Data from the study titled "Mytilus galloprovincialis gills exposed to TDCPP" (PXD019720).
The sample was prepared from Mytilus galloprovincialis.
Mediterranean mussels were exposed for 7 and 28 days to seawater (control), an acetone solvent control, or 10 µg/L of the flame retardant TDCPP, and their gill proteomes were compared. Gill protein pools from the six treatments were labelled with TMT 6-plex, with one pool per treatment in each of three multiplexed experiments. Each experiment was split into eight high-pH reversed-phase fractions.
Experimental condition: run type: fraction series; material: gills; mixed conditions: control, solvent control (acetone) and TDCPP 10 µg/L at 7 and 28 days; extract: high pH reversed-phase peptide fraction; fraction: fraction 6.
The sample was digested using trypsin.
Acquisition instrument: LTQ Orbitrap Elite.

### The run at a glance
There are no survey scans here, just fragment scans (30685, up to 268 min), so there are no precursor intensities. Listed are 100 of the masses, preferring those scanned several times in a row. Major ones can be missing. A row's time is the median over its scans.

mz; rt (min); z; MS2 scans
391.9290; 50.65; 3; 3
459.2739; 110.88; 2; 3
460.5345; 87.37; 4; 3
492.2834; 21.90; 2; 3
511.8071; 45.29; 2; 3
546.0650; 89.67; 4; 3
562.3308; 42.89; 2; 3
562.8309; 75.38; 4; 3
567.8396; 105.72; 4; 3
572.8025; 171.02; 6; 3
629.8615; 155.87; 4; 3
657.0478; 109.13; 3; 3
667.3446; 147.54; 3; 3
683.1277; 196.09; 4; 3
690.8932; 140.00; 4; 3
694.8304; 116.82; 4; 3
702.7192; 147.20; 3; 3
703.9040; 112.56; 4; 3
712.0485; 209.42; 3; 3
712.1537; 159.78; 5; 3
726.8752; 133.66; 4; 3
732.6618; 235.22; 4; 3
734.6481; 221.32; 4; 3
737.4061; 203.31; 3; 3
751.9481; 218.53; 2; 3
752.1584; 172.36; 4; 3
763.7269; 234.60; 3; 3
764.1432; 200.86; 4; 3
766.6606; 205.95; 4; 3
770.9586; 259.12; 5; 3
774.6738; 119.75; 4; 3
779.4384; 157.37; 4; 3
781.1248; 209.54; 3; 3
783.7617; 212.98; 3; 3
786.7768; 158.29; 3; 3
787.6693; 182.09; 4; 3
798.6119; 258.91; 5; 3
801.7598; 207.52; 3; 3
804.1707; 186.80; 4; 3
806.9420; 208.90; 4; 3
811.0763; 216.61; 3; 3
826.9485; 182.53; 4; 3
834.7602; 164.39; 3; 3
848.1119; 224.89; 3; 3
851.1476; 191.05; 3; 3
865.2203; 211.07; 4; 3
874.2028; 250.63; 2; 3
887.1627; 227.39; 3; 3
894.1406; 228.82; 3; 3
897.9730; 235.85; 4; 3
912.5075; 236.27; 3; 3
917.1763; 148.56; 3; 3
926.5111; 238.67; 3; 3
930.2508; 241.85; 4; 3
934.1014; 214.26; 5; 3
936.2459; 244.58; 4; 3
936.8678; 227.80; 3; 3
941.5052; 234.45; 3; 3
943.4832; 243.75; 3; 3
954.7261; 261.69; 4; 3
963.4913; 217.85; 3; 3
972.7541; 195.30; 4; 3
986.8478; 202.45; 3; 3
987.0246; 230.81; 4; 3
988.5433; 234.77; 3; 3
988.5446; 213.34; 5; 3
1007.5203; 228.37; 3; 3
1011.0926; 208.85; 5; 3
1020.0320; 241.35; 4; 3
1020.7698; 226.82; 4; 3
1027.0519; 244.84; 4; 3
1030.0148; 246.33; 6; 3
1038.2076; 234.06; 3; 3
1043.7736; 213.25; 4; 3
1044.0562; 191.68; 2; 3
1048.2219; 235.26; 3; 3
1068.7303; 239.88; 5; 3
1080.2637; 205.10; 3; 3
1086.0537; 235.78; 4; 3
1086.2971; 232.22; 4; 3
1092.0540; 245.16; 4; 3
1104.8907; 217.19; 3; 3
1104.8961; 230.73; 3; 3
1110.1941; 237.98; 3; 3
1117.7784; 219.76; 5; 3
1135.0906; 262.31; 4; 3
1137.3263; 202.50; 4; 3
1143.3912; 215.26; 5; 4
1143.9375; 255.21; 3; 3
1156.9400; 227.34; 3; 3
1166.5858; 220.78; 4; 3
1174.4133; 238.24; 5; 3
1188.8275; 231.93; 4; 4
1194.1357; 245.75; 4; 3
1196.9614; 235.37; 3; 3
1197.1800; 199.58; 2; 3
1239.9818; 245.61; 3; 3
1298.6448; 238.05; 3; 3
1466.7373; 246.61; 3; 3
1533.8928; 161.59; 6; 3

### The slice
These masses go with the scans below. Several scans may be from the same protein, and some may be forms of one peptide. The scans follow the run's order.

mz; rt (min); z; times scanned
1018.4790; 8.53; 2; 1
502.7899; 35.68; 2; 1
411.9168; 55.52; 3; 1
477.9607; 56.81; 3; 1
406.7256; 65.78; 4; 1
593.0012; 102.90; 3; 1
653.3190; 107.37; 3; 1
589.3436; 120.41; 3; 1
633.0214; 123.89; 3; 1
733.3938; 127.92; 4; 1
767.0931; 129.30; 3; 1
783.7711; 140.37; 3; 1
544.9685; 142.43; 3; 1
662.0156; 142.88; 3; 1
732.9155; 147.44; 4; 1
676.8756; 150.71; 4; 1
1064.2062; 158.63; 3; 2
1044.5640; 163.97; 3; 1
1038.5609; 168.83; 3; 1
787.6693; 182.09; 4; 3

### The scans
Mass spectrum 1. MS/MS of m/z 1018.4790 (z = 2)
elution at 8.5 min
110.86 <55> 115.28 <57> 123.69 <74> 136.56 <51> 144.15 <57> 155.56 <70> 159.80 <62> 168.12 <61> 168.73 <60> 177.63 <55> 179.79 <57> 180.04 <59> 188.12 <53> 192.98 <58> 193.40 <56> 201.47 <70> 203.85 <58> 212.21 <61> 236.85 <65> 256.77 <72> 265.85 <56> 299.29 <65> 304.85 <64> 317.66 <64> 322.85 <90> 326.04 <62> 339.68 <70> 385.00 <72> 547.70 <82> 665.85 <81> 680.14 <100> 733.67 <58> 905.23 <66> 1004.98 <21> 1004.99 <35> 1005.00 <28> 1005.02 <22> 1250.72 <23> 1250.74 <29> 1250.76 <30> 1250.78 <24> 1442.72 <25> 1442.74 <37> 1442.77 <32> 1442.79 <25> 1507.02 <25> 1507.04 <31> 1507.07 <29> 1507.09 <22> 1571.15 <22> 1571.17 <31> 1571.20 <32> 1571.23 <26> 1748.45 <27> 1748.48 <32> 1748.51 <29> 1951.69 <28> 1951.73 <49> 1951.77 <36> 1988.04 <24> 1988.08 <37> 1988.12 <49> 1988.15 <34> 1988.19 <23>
Shortlist: none found

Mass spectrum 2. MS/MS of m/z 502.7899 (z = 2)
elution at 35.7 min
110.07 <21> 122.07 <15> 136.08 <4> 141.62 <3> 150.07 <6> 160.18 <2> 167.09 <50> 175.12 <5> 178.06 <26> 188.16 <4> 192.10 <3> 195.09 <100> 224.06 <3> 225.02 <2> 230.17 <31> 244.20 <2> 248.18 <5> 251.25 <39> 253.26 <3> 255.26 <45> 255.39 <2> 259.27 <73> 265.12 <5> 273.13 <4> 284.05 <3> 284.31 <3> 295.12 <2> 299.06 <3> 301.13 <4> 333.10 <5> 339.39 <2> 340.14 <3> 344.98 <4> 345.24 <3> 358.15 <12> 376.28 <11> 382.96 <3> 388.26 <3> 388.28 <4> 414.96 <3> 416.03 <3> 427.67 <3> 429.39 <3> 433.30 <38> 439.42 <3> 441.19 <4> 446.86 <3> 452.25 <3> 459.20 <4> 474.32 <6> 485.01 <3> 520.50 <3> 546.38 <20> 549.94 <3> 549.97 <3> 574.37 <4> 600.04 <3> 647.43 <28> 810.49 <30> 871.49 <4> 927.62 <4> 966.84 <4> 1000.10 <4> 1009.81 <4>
Shortlist:
1) GHYTIGK(+229.16) [high, 98%]
Ion assignments: 376.28 [y1 +K(+229.16)] | 433.30 [y2 +G] | 546.38 [y3 +I] | 647.43 [y4 +T] | 810.49 [y5 +Y] | 195.09 [b2 +GH] | 358.15 [b3 +Y] | 459.20 [b4 +T] | 340.14 [b3-H2O] | 441.19 [b4-H2O] | 167.09 [a2] | 265.12 [int(YT)] | 273.13 [int(HY-CO)] | 301.13 [int(HY)] | 110.07 [Imm-H] | 136.08 [Imm-Y] | 230.17 [whole tag]

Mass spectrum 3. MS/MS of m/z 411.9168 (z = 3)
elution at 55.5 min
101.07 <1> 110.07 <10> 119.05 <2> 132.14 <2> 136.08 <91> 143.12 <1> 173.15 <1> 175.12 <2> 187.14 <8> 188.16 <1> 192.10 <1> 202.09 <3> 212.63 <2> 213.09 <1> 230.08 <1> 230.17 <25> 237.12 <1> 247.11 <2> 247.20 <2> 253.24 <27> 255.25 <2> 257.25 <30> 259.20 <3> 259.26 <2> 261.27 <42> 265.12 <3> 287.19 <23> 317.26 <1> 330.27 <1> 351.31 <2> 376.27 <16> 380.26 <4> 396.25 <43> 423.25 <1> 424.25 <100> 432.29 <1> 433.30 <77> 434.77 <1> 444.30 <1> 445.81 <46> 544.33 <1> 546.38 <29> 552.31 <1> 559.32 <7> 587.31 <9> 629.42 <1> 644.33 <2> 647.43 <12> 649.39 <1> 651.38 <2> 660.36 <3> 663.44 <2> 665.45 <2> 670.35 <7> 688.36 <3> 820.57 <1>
Against scan 2, this peptide measures about 229.16 Da heavier. Recurring here: scan 2's y1, y2, y3 and y4. Moved by the same mass: that scan's b2 to 424.25, b3 to 587.31, b4 to 688.36.
Shortlist:
1) (+229.16)-GHYTIGK(+229.16) [high, 99%]
Ion assignments: 376.27 [y1 +K(+229.16)] | 433.30 [y2 +G] | 546.38 [y3 +I] | 647.43 [y4 +T] | 287.19 [b1 +(+229.16)-G] | 424.25 [b2 +H] | 212.63 [b2^2] | 587.31 [b3 +Y] | 688.36 [b4 +T] | 629.42 [y4-H2O] | 670.35 [b4-H2O] | 259.20 [a1] | 396.25 [a2] | 559.32 [a3] | 660.36 [a4] | 237.12 [int(YT-CO)] | 247.11 [int(YT-H2O)] | 265.12 [int(YT)] | 110.07 [Imm-H] | 136.08 [Imm-Y] | 230.17 [whole tag]

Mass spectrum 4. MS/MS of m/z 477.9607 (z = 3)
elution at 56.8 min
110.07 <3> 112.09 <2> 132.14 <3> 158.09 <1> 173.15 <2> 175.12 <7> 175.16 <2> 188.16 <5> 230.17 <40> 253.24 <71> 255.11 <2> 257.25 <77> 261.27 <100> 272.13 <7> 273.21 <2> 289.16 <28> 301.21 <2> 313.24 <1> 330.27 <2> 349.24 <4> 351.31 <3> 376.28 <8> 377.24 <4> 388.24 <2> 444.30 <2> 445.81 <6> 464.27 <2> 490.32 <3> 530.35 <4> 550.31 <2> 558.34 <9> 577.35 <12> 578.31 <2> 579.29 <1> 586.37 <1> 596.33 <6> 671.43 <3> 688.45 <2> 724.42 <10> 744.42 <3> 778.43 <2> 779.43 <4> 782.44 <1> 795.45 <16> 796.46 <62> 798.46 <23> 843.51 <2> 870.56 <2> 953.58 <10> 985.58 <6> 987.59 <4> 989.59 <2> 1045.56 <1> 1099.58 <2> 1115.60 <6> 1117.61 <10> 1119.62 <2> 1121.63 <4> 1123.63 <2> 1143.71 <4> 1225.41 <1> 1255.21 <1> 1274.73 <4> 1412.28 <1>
Shortlist:
1) (+229.16)-ASGIIK(+229.16)DNR [fairly high, 90%]
Ion assignments: 175.12 [y1 +R] | 289.16 [y2 +N] | 301.21 [b1 +(+229.16)-A] | 388.24 [b2 +S] | 558.34 [b4 +GI] | 671.43 [b5 +I] | 1143.71 [b7 +K(+229.16)D] | 158.09 [y1-NH3] | 272.13 [y2-NH3] | 744.42 [y4-NH3] | 273.21 [a1] | 530.35 [a4] | 112.09 [Imm-R-NH3] | 230.17 [whole tag]

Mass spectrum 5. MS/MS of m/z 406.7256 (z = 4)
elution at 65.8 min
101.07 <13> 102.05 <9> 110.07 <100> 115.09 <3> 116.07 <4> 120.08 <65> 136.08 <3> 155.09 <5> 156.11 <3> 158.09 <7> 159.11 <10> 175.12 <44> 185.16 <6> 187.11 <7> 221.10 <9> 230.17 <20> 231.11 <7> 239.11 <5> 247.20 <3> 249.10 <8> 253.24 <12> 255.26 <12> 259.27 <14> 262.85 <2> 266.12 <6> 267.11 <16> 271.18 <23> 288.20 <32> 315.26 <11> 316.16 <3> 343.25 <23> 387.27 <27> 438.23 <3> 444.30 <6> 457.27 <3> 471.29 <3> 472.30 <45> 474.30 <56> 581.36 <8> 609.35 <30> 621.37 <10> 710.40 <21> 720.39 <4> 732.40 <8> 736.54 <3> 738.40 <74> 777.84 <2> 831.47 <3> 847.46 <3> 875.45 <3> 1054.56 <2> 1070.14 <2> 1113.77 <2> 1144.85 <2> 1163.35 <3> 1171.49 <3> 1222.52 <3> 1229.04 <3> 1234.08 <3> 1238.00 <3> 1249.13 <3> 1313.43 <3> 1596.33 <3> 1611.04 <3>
Shortlist:
1) (+229.16)-IEHEHQFSVIR [high, 99%]
Ion assignments: 175.12 [y1 +R] | 288.20 [y2 +I] | 387.27 [y3 +V] | 474.30 [y4 +S] | 621.37 [y5 +F] | 343.25 [b1 +(+229.16)-I] | 472.30 [b2 +E] | 609.35 [b3 +H] | 738.40 [b4 +E] | 875.45 [b5 +H] | 438.23 [b5^2] | 158.09 [y1-NH3] | 271.18 [y2-NH3] | 457.27 [y4-NH3] | 732.40 [y6-NH3] | 720.39 [b4-H2O] | 315.26 [a1] | 444.30 [a2] | 581.36 [a3] | 710.40 [a4] | 847.46 [a5] | 159.11 [int(SV-CO)] | 187.11 [int(SV)] | 239.11 [int(EH-CO)] | 249.10 [int(EH-H2O)] | 266.12 [int(HQ)] | 267.11 [int(EH)] | 101.07 [Imm-Q] | 102.05 [Imm-E] | 110.07 [Imm-H] | 120.08 [Imm-F] | 230.17 [whole tag]

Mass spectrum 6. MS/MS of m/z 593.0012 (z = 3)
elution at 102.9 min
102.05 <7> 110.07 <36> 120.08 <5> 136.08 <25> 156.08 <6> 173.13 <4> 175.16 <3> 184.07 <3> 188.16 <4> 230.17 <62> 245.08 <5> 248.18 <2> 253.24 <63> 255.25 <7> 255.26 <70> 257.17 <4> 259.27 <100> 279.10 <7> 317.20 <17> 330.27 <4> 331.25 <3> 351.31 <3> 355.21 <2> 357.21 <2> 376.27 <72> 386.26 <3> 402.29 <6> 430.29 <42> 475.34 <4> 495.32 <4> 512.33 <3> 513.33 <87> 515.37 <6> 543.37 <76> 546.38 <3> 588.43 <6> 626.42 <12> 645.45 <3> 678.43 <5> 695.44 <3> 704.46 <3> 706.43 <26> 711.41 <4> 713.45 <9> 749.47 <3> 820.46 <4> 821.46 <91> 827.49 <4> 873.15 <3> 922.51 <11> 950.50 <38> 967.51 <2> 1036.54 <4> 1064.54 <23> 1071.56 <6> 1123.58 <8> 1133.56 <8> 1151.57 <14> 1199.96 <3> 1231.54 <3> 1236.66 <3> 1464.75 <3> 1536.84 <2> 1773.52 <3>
Shortlist:
1) (+229.16)-SILYDENSIHK(+229.16) [high, 99%]
Ion assignments: 376.27 [y1 +K(+229.16)] | 513.33 [y2 +H] | 257.17 [y2^2] | 626.42 [y3 +I] | 713.45 [y4 +S] | 827.49 [y5 +N] | 1071.56 [y7 +DE] | 317.20 [b1 +(+229.16)-S] | 430.29 [b2 +I] | 543.37 [b3 +L] | 706.43 [b4 +Y] | 821.46 [b5 +D] | 950.50 [b6 +E] | 1064.54 [b7 +N] | 1151.57 [b8 +S] | 495.32 [y2-H2O] | 695.44 [y4-H2O] | 1133.56 [b8-H2O] | 402.29 [a2] | 515.37 [a3] | 678.43 [a4] | 922.51 [a6] | 1123.58 [a8] | 245.08 [int(DE)] | 279.10 [int(YD)] | 102.05 [Imm-E] | 110.07 [Imm-H] | 136.08 [Imm-Y] | 230.17 [whole tag]

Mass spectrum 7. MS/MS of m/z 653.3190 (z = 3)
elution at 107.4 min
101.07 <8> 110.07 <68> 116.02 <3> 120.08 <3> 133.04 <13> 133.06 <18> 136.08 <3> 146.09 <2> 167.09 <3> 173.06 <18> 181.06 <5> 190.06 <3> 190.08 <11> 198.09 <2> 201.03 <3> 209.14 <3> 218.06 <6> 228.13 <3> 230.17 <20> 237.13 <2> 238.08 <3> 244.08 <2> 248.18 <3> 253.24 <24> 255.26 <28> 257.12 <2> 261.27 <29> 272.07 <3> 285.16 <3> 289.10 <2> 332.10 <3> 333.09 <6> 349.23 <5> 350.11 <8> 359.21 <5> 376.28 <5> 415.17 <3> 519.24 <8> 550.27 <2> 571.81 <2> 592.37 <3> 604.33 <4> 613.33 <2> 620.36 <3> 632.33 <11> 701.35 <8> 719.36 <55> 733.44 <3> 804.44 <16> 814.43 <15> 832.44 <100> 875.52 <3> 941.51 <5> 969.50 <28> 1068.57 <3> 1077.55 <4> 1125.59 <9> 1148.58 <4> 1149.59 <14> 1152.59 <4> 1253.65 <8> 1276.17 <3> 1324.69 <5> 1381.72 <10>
Shortlist:
1) (+229.16)-EC(+57.02)ISIHVGQAGVQC(+57.02)GN [high, 99%]
Ion assignments: 133.06 [y1 +N] | 190.08 [y2 +G] | 350.11 [y3 +C(+57.02)] | 359.21 [b1 +(+229.16)-E] | 519.24 [b2 +C(+57.02)] | 632.33 [b3 +I] | 719.36 [b4 +S] | 832.44 [b5 +I] | 969.50 [b6 +H] | 1068.57 [b7 +V] | 1125.59 [b8 +G] | 1253.65 [b9 +Q] | 1324.69 [b10 +A] | 1381.72 [b11 +G] | 173.06 [y2-NH3] | 332.10 [y3-H2O] | 333.09 [y3-NH3] | 701.35 [b4-H2O] | 814.43 [b5-H2O] | 604.33 [a3] | 941.51 [a6] | 190.06 [int(C(+57.02)G-CO)] | 209.14 [int(HV-CO)] | 218.06 [int(C(+57.02)G)] | 228.13 [int(VQ)] | 237.13 [int(HV)] | 257.12 [int(GQA)] | 285.16 [int(VGQ)] | 289.10 [int(QC(+57.02))] | 101.07 [Imm-Q] | 110.07 [Imm-H] | 133.04 [Imm-C(cam)] | 230.17 [whole tag]

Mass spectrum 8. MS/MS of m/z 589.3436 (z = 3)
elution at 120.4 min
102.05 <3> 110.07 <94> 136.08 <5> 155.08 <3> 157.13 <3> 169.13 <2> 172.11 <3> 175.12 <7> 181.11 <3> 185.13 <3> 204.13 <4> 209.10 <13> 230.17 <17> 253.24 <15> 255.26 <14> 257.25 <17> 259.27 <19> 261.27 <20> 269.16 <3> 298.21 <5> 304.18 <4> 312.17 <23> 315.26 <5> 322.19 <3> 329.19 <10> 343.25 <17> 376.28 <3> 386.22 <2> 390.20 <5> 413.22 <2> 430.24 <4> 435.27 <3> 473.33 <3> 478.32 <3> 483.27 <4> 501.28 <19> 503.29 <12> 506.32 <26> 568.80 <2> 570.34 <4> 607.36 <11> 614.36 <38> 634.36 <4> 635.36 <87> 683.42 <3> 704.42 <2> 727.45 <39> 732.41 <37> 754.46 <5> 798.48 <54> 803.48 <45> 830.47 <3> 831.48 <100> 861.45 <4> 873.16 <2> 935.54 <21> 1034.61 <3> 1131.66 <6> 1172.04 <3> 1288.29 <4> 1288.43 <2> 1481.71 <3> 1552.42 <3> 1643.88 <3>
Shortlist:
1) (+229.16)-LYEPVHAIIATPGR [high, 99%]
Ion assignments: 175.12 [y1 +R] | 329.19 [y3 +PG] | 430.24 [y4 +T] | 501.28 [y5 +A] | 614.36 [y6 +I] | 727.45 [y7 +I] | 798.48 [y8 +A] | 935.54 [y9 +H] | 1034.61 [y10 +V] | 1131.66 [y11 +P] | 343.25 [b1 +(+229.16)-L] | 506.32 [b2 +Y] | 635.36 [b3 +E] | 732.41 [b4 +P] | 831.48 [b5 +V] | 312.17 [y3-NH3] | 413.22 [y4-NH3] | 483.27 [y5-H2O] | 315.26 [a1] | 478.32 [a2] | 607.36 [a3] | 704.42 [a4] | 803.48 [a5] | 155.08 [int(PG)] | 157.13 [int(AI-CO)] | 181.11 [int(HA-CO)] | 185.13 [int(AI)] | 209.10 [int(HA)] | 298.21 [int(AII)] | 322.19 [int(HAI)] | 435.27 [int(HAII)] | 102.05 [Imm-E] | 110.07 [Imm-H] | 136.08 [Imm-Y] | 230.17 [whole tag]

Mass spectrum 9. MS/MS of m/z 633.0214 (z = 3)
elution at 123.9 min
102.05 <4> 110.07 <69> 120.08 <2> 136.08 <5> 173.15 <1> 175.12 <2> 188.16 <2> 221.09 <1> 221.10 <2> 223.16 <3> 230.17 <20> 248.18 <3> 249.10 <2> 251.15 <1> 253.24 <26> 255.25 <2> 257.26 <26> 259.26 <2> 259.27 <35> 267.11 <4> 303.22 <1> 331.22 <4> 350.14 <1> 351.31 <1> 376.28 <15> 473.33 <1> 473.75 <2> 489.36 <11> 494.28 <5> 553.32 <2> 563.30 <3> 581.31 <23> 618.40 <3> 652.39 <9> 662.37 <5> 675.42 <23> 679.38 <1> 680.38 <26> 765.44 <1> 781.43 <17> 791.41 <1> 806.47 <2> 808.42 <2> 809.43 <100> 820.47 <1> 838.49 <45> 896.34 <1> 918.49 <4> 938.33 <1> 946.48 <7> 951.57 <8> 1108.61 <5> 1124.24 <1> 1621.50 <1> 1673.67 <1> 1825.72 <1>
Shortlist:
1) (+229.16)-TYSVEHIYGELK(+229.16) [high, 99%]
Ion assignments: 376.28 [y1 +K(+229.16)] | 489.36 [y2 +L] | 618.40 [y3 +E] | 675.42 [y4 +G] | 838.49 [y5 +Y] | 951.57 [y6 +I] | 331.22 [b1 +(+229.16)-T] | 494.28 [b2 +Y] | 581.31 [b3 +S] | 680.38 [b4 +V] | 809.43 [b5 +E] | 946.48 [b6 +H] | 473.75 [b6^2] | 820.47 [y5-H2O] | 563.30 [b3-H2O] | 662.37 [b4-H2O] | 791.41 [b5-H2O] | 303.22 [a1] | 553.32 [a3] | 652.39 [a4] | 781.43 [a5] | 918.49 [a6] | 221.09 [int(YG)] | 223.16 [int(HI-CO)] | 249.10 [int(EH-H2O)] | 251.15 [int(HI)] | 267.11 [int(EH)] | 350.14 [int(YGE)] | 102.05 [Imm-E] | 110.07 [Imm-H] | 136.08 [Imm-Y] | 230.17 [whole tag]

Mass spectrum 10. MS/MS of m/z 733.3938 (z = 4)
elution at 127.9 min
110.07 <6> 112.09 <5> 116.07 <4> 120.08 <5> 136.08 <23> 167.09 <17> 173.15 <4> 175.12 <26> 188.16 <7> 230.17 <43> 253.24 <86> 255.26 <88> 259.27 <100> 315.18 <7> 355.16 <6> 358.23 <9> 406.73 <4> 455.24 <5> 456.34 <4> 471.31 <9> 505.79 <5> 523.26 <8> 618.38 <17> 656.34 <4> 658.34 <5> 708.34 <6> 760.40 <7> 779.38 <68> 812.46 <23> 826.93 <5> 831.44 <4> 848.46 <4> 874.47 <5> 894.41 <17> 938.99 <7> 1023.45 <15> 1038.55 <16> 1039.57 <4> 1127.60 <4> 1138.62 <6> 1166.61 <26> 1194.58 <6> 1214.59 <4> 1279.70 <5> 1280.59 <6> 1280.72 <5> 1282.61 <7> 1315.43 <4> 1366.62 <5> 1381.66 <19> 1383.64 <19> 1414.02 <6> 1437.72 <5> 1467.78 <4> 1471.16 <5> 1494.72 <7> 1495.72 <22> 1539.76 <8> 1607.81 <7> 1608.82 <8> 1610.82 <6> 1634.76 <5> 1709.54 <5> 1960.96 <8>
Shortlist:
1) (+229.16)-QLFH(+57.02)PEQLITGK(+229.16)EDAANNYAR [fairly high, 90%]
Ion assignments: 175.12 [y1 +R] | 523.26 [y4 +NYA] | 708.34 [y6 +AN] | 779.38 [y7 +A] | 894.41 [y8 +D] | 1023.45 [y9 +E] | 1437.72 [y11 +GK(+229.16)] | 358.23 [b1 +(+229.16)-Q] | 471.31 [b2 +L] | 618.38 [b3 +F] | 812.46 [b4 +H(+57.02)] | 406.73 [b4^2] | 1038.55 [b6 +PE] | 1166.61 [b7 +Q] | 1279.70 [b8 +L] | 1138.62 [b16-H2O^2] | 355.16 [int(PEQ)] | 455.24 [int(LFH(+57.02))] | 110.07 [Imm-H] | 112.09 [Imm-R-NH3] | 120.08 [Imm-F] | 136.08 [Imm-Y] | 230.17 [whole tag]

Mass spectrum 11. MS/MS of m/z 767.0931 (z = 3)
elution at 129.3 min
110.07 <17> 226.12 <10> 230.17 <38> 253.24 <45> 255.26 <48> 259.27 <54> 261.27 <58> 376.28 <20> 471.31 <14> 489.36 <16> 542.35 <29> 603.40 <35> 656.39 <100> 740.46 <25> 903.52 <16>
Shortlist:
1) (+229.16)-GALANPQC(+57.02)LELYHNIK(+229.16) [high, 99%]
Ion assignments: 376.28 [y1 +K(+229.16)] | 489.36 [y2 +I] | 603.40 [y3 +N] | 740.46 [y4 +H] | 903.52 [y5 +Y] | 471.31 [b3 +(+229.16)-GAL] | 542.35 [b4 +A] | 656.39 [b5 +N] | 226.12 [int(PQ)] | 110.07 [Imm-H] | 230.17 [whole tag]

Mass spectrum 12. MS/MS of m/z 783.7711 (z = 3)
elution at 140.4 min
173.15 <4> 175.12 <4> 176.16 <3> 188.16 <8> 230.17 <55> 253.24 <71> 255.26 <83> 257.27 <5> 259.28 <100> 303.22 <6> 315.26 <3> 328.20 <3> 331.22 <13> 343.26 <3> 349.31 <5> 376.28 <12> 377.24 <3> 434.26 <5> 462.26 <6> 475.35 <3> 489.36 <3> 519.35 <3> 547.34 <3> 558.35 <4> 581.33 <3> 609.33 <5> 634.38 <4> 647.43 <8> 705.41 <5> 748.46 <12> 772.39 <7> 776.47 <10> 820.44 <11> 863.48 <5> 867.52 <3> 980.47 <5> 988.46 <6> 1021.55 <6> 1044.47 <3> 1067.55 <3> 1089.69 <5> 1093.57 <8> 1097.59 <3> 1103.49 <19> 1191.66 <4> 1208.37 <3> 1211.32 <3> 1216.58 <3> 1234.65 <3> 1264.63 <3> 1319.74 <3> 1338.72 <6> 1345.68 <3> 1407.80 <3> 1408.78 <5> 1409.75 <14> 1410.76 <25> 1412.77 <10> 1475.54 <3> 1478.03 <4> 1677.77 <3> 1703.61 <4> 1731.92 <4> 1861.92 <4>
Shortlist:
1) (+229.16)-TMFYTDDLK(+229.16)EGTLK(+229.16) [high, 99%]
Ion assignments: 376.28 [y1 +K(+229.16)] | 489.36 [y2 +L] | 647.43 [y4 +GT] | 776.47 [y5 +E] | 331.22 [b1 +(+229.16)-T] | 462.26 [b2 +M] | 609.33 [b3 +F] | 772.39 [b4 +Y] | 988.46 [b6 +TD] | 1103.49 [b7 +D] | 1216.58 [b8 +L] | 303.22 [a1] | 434.26 [a2] | 581.33 [a3] | 230.17 [whole tag]

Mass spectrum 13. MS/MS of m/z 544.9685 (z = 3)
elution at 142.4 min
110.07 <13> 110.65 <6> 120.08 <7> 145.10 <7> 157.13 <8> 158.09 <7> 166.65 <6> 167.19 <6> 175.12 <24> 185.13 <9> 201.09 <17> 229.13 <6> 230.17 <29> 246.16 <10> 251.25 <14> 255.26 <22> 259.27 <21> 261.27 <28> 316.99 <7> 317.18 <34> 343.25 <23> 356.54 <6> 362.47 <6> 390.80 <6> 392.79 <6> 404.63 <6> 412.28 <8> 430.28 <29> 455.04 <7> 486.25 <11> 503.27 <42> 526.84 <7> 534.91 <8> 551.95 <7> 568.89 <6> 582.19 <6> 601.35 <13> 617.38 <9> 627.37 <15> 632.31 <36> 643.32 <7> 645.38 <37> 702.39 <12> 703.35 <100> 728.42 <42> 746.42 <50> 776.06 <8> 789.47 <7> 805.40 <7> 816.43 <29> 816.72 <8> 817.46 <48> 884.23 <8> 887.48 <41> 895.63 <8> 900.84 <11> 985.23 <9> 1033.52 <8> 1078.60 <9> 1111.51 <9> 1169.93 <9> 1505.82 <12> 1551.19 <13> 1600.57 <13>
Shortlist:
1) (+229.16)-LSNTTAIAEAWAR [high, 99%]
Ion assignments: 175.12 [y1 +R] | 246.16 [y2 +A] | 503.27 [y4 +AW] | 632.31 [y5 +E] | 703.35 [y6 +A] | 816.43 [y7 +I] | 887.48 [y8 +A] | 343.25 [b1 +(+229.16)-L] | 430.28 [b2 +S] | 645.38 [b4 +NT] | 746.42 [b5 +T] | 817.46 [b6 +A] | 158.09 [y1-NH3] | 229.13 [y2-NH3] | 486.25 [y4-NH3] | 412.28 [b2-H2O] | 627.37 [b4-H2O] | 728.42 [b5-H2O] | 617.38 [a4] | 789.47 [a6] | 157.13 [int(AI-CO)] | 185.13 [int(AI)] | 201.09 [int(AE)] | 230.17 [whole tag]

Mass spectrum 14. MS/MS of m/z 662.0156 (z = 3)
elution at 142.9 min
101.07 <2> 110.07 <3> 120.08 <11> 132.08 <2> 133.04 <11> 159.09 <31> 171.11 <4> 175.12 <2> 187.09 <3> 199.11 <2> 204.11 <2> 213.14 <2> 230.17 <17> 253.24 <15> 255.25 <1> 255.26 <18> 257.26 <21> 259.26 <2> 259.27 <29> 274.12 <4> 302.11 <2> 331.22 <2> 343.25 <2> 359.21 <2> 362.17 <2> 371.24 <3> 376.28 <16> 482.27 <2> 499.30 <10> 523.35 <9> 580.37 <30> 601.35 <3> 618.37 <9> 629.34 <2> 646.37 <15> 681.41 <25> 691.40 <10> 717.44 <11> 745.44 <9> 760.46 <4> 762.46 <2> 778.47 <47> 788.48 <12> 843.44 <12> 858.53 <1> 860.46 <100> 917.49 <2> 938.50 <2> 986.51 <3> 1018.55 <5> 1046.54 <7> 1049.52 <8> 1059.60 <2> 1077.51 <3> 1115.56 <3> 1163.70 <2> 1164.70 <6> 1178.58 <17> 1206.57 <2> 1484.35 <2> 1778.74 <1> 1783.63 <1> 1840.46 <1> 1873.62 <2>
Shortlist:
1) RTIQFVDWC(+57.02)PTGFK(+229.16) [high, 99%]
Ion assignments: 376.28 [y1 +K(+229.16)] | 523.35 [y2 +F] | 580.37 [y3 +G] | 681.41 [y4 +T] | 778.47 [y5 +P] | 938.50 [y6 +C(+57.02)] | 371.24 [b3 +RTI] | 499.30 [b4 +Q] | 646.37 [b5 +F] | 745.44 [b6 +V] | 860.46 [b7 +D] | 1046.54 [b8 +W] | 1206.57 [b9 +C(+57.02)] | 760.46 [y5-H2O] | 482.27 [b4-NH3] | 629.34 [b5-NH3] | 843.44 [b7-NH3] | 343.25 [a3] | 618.37 [a5] | 717.44 [a6] | 1018.55 [a8] | 1178.58 [a9] | 171.11 [int(PT-CO)] | 199.11 [int(PT)] | 274.12 [int(DW-CO)] | 302.11 [int(DW)] | 362.17 [int(FVD)] | 101.07 [Imm-Q] | 120.08 [Imm-F] | 133.04 [Imm-C(cam)] | 159.09 [Imm-W] | 230.17 [whole tag]

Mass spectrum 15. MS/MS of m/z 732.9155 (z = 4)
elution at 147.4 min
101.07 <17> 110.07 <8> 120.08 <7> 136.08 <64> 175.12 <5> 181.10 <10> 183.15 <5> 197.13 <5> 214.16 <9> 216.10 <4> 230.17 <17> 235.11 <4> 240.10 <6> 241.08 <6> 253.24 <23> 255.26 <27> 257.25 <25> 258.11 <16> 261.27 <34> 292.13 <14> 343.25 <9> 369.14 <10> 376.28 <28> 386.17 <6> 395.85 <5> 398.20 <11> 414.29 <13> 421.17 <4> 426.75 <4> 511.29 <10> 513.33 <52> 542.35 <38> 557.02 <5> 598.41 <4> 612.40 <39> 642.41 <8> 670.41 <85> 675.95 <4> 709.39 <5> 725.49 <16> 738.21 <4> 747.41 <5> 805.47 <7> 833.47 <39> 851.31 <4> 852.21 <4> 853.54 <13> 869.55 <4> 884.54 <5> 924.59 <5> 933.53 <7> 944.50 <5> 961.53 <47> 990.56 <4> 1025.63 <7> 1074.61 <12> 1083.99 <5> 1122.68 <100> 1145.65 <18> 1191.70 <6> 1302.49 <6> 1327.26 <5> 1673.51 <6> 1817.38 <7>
Shortlist:
1) (+229.16)-LAQQYQLAYQEQIPTAQIVHK(+229.16) [high, 99%]
Ion assignments: 376.28 [y1 +K(+229.16)] | 513.33 [y2 +H] | 612.40 [y3 +V] | 725.49 [y4 +I] | 853.54 [y5 +Q] | 1025.63 [y7 +TA] | 1122.68 [y8 +P] | 343.25 [b1 +(+229.16)-L] | 414.29 [b2 +A] | 542.35 [b3 +Q] | 670.41 [b4 +Q] | 833.47 [b5 +Y] | 961.53 [b6 +Q] | 1074.61 [b7 +L] | 1145.65 [b8 +A] | 944.50 [b6-NH3] | 642.41 [a4] | 805.47 [a5] | 933.53 [a6] | 235.11 [int(AY)] | 240.10 [int(QE-H2O)] | 258.11 [int(QE)] | 292.13 [int(QY)] | 386.17 [int(QEQ)] | 398.20 [int(PTAQ)] | 421.17 [int(YQE)] | 511.29 [int(PTAQI)] | 101.07 [Imm-Q] | 110.07 [Imm-H] | 136.08 [Imm-Y] | 230.17 [whole tag]

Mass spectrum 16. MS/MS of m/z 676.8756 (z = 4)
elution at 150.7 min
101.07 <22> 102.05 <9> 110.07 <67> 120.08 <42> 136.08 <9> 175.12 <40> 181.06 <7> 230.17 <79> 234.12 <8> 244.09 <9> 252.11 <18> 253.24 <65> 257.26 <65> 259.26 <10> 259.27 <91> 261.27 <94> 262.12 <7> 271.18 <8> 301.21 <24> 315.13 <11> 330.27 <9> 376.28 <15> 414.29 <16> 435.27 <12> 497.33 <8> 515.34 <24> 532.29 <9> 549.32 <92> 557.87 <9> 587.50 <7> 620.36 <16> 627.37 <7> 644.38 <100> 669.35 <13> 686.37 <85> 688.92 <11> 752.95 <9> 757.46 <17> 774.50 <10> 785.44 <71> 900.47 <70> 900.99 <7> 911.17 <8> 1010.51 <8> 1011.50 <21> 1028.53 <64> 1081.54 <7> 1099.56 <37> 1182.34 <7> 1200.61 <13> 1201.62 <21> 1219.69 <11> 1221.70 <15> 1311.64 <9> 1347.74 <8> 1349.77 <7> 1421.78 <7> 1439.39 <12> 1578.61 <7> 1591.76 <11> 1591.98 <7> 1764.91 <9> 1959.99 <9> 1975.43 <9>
Shortlist:
1) (+229.16)-ALTEIK(+229.16)FDQTAQDVHNFIR [high, 99%]
Ion assignments: 175.12 [y1 +R] | 435.27 [y3 +FI] | 549.32 [y4 +N] | 686.37 [y5 +H] | 785.44 [y6 +V] | 900.47 [y7 +D] | 1028.53 [y8 +Q] | 1099.56 [y9 +A] | 1200.61 [y10 +T] | 301.21 [b1 +(+229.16)-A] | 414.29 [b2 +L] | 515.34 [b3 +T] | 644.38 [b4 +E] | 757.46 [b5 +I] | 557.87 [b6^2 +K(+229.16)] | 688.92 [b8^2 +FD] | 752.95 [b9^2 +Q] | 271.18 [y2-NH3] | 532.29 [y4-NH3] | 669.35 [y5-NH3] | 1011.50 [y8-NH3] | 1311.64 [y11-NH3] | 497.33 [b3-H2O] | 234.12 [int(NF-CO)] | 244.09 [int(DQ)] | 252.11 [int(HN)] | 262.12 [int(NF)] | 315.13 [int(AQD)] | 620.36 [int(K(+229.16)FD)] | 101.07 [Imm-Q] | 102.05 [Imm-E] | 110.07 [Imm-H] | 120.08 [Imm-F] | 230.17 [whole tag]

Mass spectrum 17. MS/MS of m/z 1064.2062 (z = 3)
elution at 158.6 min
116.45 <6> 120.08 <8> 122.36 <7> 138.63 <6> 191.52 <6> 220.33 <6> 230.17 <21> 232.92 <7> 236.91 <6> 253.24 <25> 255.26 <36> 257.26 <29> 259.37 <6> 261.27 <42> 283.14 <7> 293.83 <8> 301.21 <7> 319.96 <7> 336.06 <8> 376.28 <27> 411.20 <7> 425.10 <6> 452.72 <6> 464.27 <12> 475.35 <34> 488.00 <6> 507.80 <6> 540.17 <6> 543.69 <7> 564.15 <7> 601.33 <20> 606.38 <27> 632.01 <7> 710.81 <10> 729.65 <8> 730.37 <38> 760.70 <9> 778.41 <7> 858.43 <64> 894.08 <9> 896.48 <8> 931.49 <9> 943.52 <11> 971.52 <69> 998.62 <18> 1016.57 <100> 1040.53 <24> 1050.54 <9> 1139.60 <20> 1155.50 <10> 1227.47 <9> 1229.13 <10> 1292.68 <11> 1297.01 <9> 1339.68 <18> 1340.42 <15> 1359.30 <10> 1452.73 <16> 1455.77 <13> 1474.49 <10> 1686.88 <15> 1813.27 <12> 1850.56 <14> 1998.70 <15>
Shortlist:
1) (+229.16)-AYHEQLS(-18.01)VAEITNAC(+57.02)FEPANQMVK(+229.16) [fairly high, 85%]
2) other [very low, 15%]
Ion assignments: 376.28 [y1 +K(+229.16)] | 475.35 [y2 +V] | 606.38 [y3 +M] | 1016.57 [y7] | 1292.68 [y9 +FE] | 1452.73 [y10 +C(+57.02)] | 301.21 [b1 +(+229.16)-A] | 464.27 [b2 +Y] | 601.33 [b3 +H] | 730.37 [b4 +E] | 858.43 [b5 +Q] | 971.52 [b6 +L] | 1040.53 [b7 +S(-18.01)] | 1139.60 [b8 +V] | 1339.68 [b10 +AE] | 943.52 [a6] | 283.14 [int(PAN)] | 411.20 [int(PANQ)] | 120.08 [Imm-F] | 230.17 [whole tag]

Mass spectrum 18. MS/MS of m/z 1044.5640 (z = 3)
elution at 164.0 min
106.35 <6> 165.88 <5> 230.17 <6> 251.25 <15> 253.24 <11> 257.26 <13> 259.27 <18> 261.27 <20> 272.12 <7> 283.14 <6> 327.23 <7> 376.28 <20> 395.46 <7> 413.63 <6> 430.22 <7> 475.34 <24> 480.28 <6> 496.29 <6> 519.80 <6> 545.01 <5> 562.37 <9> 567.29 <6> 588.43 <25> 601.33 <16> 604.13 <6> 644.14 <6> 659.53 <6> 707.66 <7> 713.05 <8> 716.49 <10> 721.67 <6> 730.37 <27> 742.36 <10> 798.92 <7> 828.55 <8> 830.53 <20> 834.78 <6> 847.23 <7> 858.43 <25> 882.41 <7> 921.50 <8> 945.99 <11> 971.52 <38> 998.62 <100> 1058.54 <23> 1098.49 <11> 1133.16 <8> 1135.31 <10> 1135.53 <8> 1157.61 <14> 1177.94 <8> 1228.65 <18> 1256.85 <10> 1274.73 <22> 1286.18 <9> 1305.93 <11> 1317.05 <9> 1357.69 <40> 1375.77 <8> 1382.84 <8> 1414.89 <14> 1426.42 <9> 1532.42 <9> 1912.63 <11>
Shortlist:
1) (+229.16)-AYHEQLSVAEITNATFEPANQLVK(+229.16) [high, 99%]
Ion assignments: 376.28 [y1 +K(+229.16)] | 475.34 [y2 +V] | 588.43 [y3 +L] | 716.49 [y4 +Q] | 830.53 [y5 +N] | 998.62 [y7 +PA] | 1274.73 [y9 +FE] | 1375.77 [y10 +T] | 601.33 [b3 +(+229.16)-AYH] | 730.37 [b4 +E] | 858.43 [b5 +Q] | 971.52 [b6 +L] | 1058.54 [b7 +S] | 1157.61 [b8 +V] | 1228.65 [b9 +A] | 1357.69 [b10 +E] | 283.14 [int(PAN)] | 230.17 [whole tag]

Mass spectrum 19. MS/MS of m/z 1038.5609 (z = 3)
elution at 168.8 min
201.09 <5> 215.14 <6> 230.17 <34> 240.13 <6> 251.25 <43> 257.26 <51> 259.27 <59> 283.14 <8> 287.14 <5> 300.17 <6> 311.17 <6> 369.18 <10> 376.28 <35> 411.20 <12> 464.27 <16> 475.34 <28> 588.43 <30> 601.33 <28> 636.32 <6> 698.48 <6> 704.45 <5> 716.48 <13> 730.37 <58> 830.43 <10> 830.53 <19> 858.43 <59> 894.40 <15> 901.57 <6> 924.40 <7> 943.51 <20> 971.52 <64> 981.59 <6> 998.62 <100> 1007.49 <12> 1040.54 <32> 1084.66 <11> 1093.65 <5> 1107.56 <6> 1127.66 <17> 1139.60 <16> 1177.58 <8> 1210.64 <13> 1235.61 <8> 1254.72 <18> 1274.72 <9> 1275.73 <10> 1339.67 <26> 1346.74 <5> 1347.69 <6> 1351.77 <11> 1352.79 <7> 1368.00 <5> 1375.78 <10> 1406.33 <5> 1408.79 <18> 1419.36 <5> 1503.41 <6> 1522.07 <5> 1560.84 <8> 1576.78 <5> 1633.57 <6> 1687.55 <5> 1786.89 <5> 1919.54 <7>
Compared with scan 18, this peptide measures about 18.01 Da lighter. Recurring here: scan 18's y1, y2, y3, y4, y5, y7, y9 and y10. Moved by the same mass: scan 18's b7 to 1040.54, b8 to 1139.60, b9 to 1210.64, b10 to 1339.67.
Shortlist:
1) (+229.16)-AYHEQLS(-18.01)VAEITNATFEPANQLVK(+229.16) [fairly high, 90%]
Ion assignments: 376.28 [y1 +K(+229.16)] | 475.34 [y2 +V] | 588.43 [y3 +L] | 716.48 [y4 +Q] | 830.53 [y5 +N] | 901.57 [y6 +A] | 998.62 [y7 +P] | 1127.66 [y8 +E] | 1274.72 [y9 +F] | 1375.78 [y10 +T] | 464.27 [b2 +(+229.16)-AY] | 601.33 [b3 +H] | 730.37 [b4 +E] | 858.43 [b5 +Q] | 971.52 [b6 +L] | 1040.54 [b7 +S(-18.01)] | 1139.60 [b8 +V] | 1210.64 [b9 +A] | 1339.67 [b10 +E] | 698.48 [y4-H2O] | 981.59 [y7-NH3] | 943.51 [y15-H2O^2] | 830.43 [a5] | 201.09 [int(AE)] | 215.14 [int(IT)] | 240.13 [int(S(-18.01)VA)] | 283.14 [int(PAN)] | 287.14 [int(TNA)] | 311.17 [int(QLS(-18.01))] | 369.18 [int(S(-18.01)VAE)] | 411.20 [int(PANQ)] | 230.17 [whole tag] | 1275.73 [y9 isotope]

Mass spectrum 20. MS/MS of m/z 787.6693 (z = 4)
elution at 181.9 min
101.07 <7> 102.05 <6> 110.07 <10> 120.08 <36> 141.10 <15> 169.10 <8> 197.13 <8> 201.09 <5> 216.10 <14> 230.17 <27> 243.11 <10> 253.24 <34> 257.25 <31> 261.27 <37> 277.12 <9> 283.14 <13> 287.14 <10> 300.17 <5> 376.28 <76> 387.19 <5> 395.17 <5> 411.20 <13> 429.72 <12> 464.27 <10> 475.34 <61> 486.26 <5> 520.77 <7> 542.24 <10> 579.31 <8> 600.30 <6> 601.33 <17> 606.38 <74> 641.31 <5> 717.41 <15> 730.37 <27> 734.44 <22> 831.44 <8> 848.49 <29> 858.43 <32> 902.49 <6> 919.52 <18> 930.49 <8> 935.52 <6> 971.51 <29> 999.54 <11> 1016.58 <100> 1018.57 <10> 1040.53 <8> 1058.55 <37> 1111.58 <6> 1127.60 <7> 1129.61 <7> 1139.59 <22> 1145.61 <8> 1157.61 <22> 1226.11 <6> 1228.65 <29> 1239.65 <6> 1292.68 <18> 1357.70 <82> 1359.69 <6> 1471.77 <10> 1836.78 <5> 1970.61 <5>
Shortlist:
1) (+229.16)-AYHEQLSVAEITNAVFEPANQMVK(+229.16) [high, 99%]
Ion assignments: 376.28 [y1 +K(+229.16)] | 475.34 [y2 +V] | 606.38 [y3 +M] | 734.44 [y4 +Q] | 848.49 [y5 +N] | 919.52 [y6 +A] | 1016.58 [y7 +P] | 1145.61 [y8 +E] | 1292.68 [y9 +F] | 464.27 [b2 +(+229.16)-AY] | 601.33 [b3 +H] | 730.37 [b4 +E] | 858.43 [b5 +Q] | 429.72 [b5^2] | 971.51 [b6 +L] | 486.26 [b6^2] | 1058.55 [b7 +S] | 1157.61 [b8 +V] | 579.31 [b8^2] | 1228.65 [b9 +A] | 1357.70 [b10 +E] | 717.41 [y4-NH3] | 902.49 [y6-NH3] | 999.54 [y7-NH3] | 1127.60 [y8-H2O] | 1040.53 [b7-H2O] | 520.77 [b7-H2O^2] | 141.10 [int(PA-CO)] | 169.10 [int(PA)] | 201.09 [int(AE)] | 216.10 [int(TN)] | 243.11 [int(NQ)] | 277.12 [int(FE)] | 283.14 [int(PAN)] | 287.14 [int(TNA)] | 387.19 [int(SVAE)] | 395.17 [int(HEQ)] | 411.20 [int(PANQ)] | 542.24 [int(PANQM)] | 641.31 [int(PANQMV)] | 101.07 [Imm-Q] | 102.05 [Imm-E] | 110.07 [Imm-H] | 120.08 [Imm-F] | 230.17 [whole tag]

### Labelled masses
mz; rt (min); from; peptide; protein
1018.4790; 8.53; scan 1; unknown; -
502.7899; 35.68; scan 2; GHYTIGK(+229.16); Tubulin alpha chain (A0A8B6G8A7)
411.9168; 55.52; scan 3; (+229.16)-GHYTIGK(+229.16); Tubulin alpha chain (A0A8B6G8A7)
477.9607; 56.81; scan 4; (+229.16)-ASGIIK(+229.16)DNR; DEP domain-containing protein (A0A8B6E0F9)
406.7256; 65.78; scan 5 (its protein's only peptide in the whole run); (+229.16)-IEHEHQFSVIR; P-type Ca(2+) transporter (A0A8B6GRE3) (rests on one peptide)
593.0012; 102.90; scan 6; (+229.16)-SILYDENSIHK(+229.16); Proteasome subunit alpha type-2 (A0A8B6EMV2)
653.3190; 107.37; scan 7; (+229.16)-EC(+57.02)ISIHVGQAGVQC(+57.02)GN; a variant or close relative of Tubulin alpha chain (A0A8B6G8A7)
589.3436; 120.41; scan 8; (+229.16)-LYEPVHAIIATPGR; RNA helicase (A0A126Q9D7)
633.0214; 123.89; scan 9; (+229.16)-TYSVEHIYGELK(+229.16); DEP domain-containing protein (A0A8B6E0F9)
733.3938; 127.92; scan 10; (+229.16)-QLFH(+57.02)PEQLITGK(+229.16)EDAANNYAR; Tubulin alpha chain (A0A8B6G8A7)
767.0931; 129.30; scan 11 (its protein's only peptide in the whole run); (+229.16)-GALANPQC(+57.02)LELYHNIK(+229.16); Acetoacetyl-CoA synthetase (A0A8B6FPN8) (rests on one peptide)
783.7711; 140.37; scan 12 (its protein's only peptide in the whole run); (+229.16)-TMFYTDDLK(+229.16)EGTLK(+229.16); NADH dehydrogenase [ubiquinone] 1 alpha subcomplex subunit 12 (A0A8B6F1J8) (rests on one peptide)
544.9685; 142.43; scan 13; (+229.16)-LSNTTAIAEAWAR; Tubulin alpha chain (A0A8B6G8A7)
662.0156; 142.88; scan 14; RTIQFVDWC(+57.02)PTGFK(+229.16); Tubulin alpha chain (A0A8B6G8A7)
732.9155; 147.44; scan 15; (+229.16)-LAQQYQLAYQEQIPTAQIVHK(+229.16); Proteasome subunit alpha type-2 (A0A8B6EMV2)
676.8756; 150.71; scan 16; (+229.16)-ALTEIK(+229.16)FDQTAQDVHNFIR; Formyltetrahydrofolate dehydrogenase (A0A8B6EX80)
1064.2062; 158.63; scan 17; (+229.16)-AYHEQLS(-18.01)VAEITNAC(+57.02)FEPANQMVK(+229.16); Tubulin alpha chain (A0A8B6G8A7)
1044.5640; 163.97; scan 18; (+229.16)-AYHEQLSVAEITNATFEPANQLVK(+229.16); a variant or close relative of Tubulin alpha chain (A0A8B6G8A7)
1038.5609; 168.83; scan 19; (+229.16)-AYHEQLS(-18.01)VAEITNATFEPANQLVK(+229.16); a variant or close relative of Tubulin alpha chain (A0A8B6G8A7)
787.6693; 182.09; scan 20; (+229.16)-AYHEQLSVAEITNAVFEPANQMVK(+229.16); a variant or close relative of Tubulin alpha chain (A0A8B6G8A7)

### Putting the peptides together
- Scans 2, 3, 7, 10, 13, 14, 17, 18, 19 and 20: 8 peptides of Tubulin alpha chain (MGAL_10B003789, A0A8B6G8A7) or of its close relatives.
- Scans 4 and 9: 2 peptides of DEP domain-containing protein (MGAL_10B033962, A0A8B6E0F9). These scans cover residues 175-183 and 429-440 of its 521 residues.
- Scans 6 and 15: 2 peptides of Proteasome subunit alpha type-2 (MGAL_10B088787, A0A8B6EMV2). These scans cover residues 57-67 and 96-116 of its 239 residues.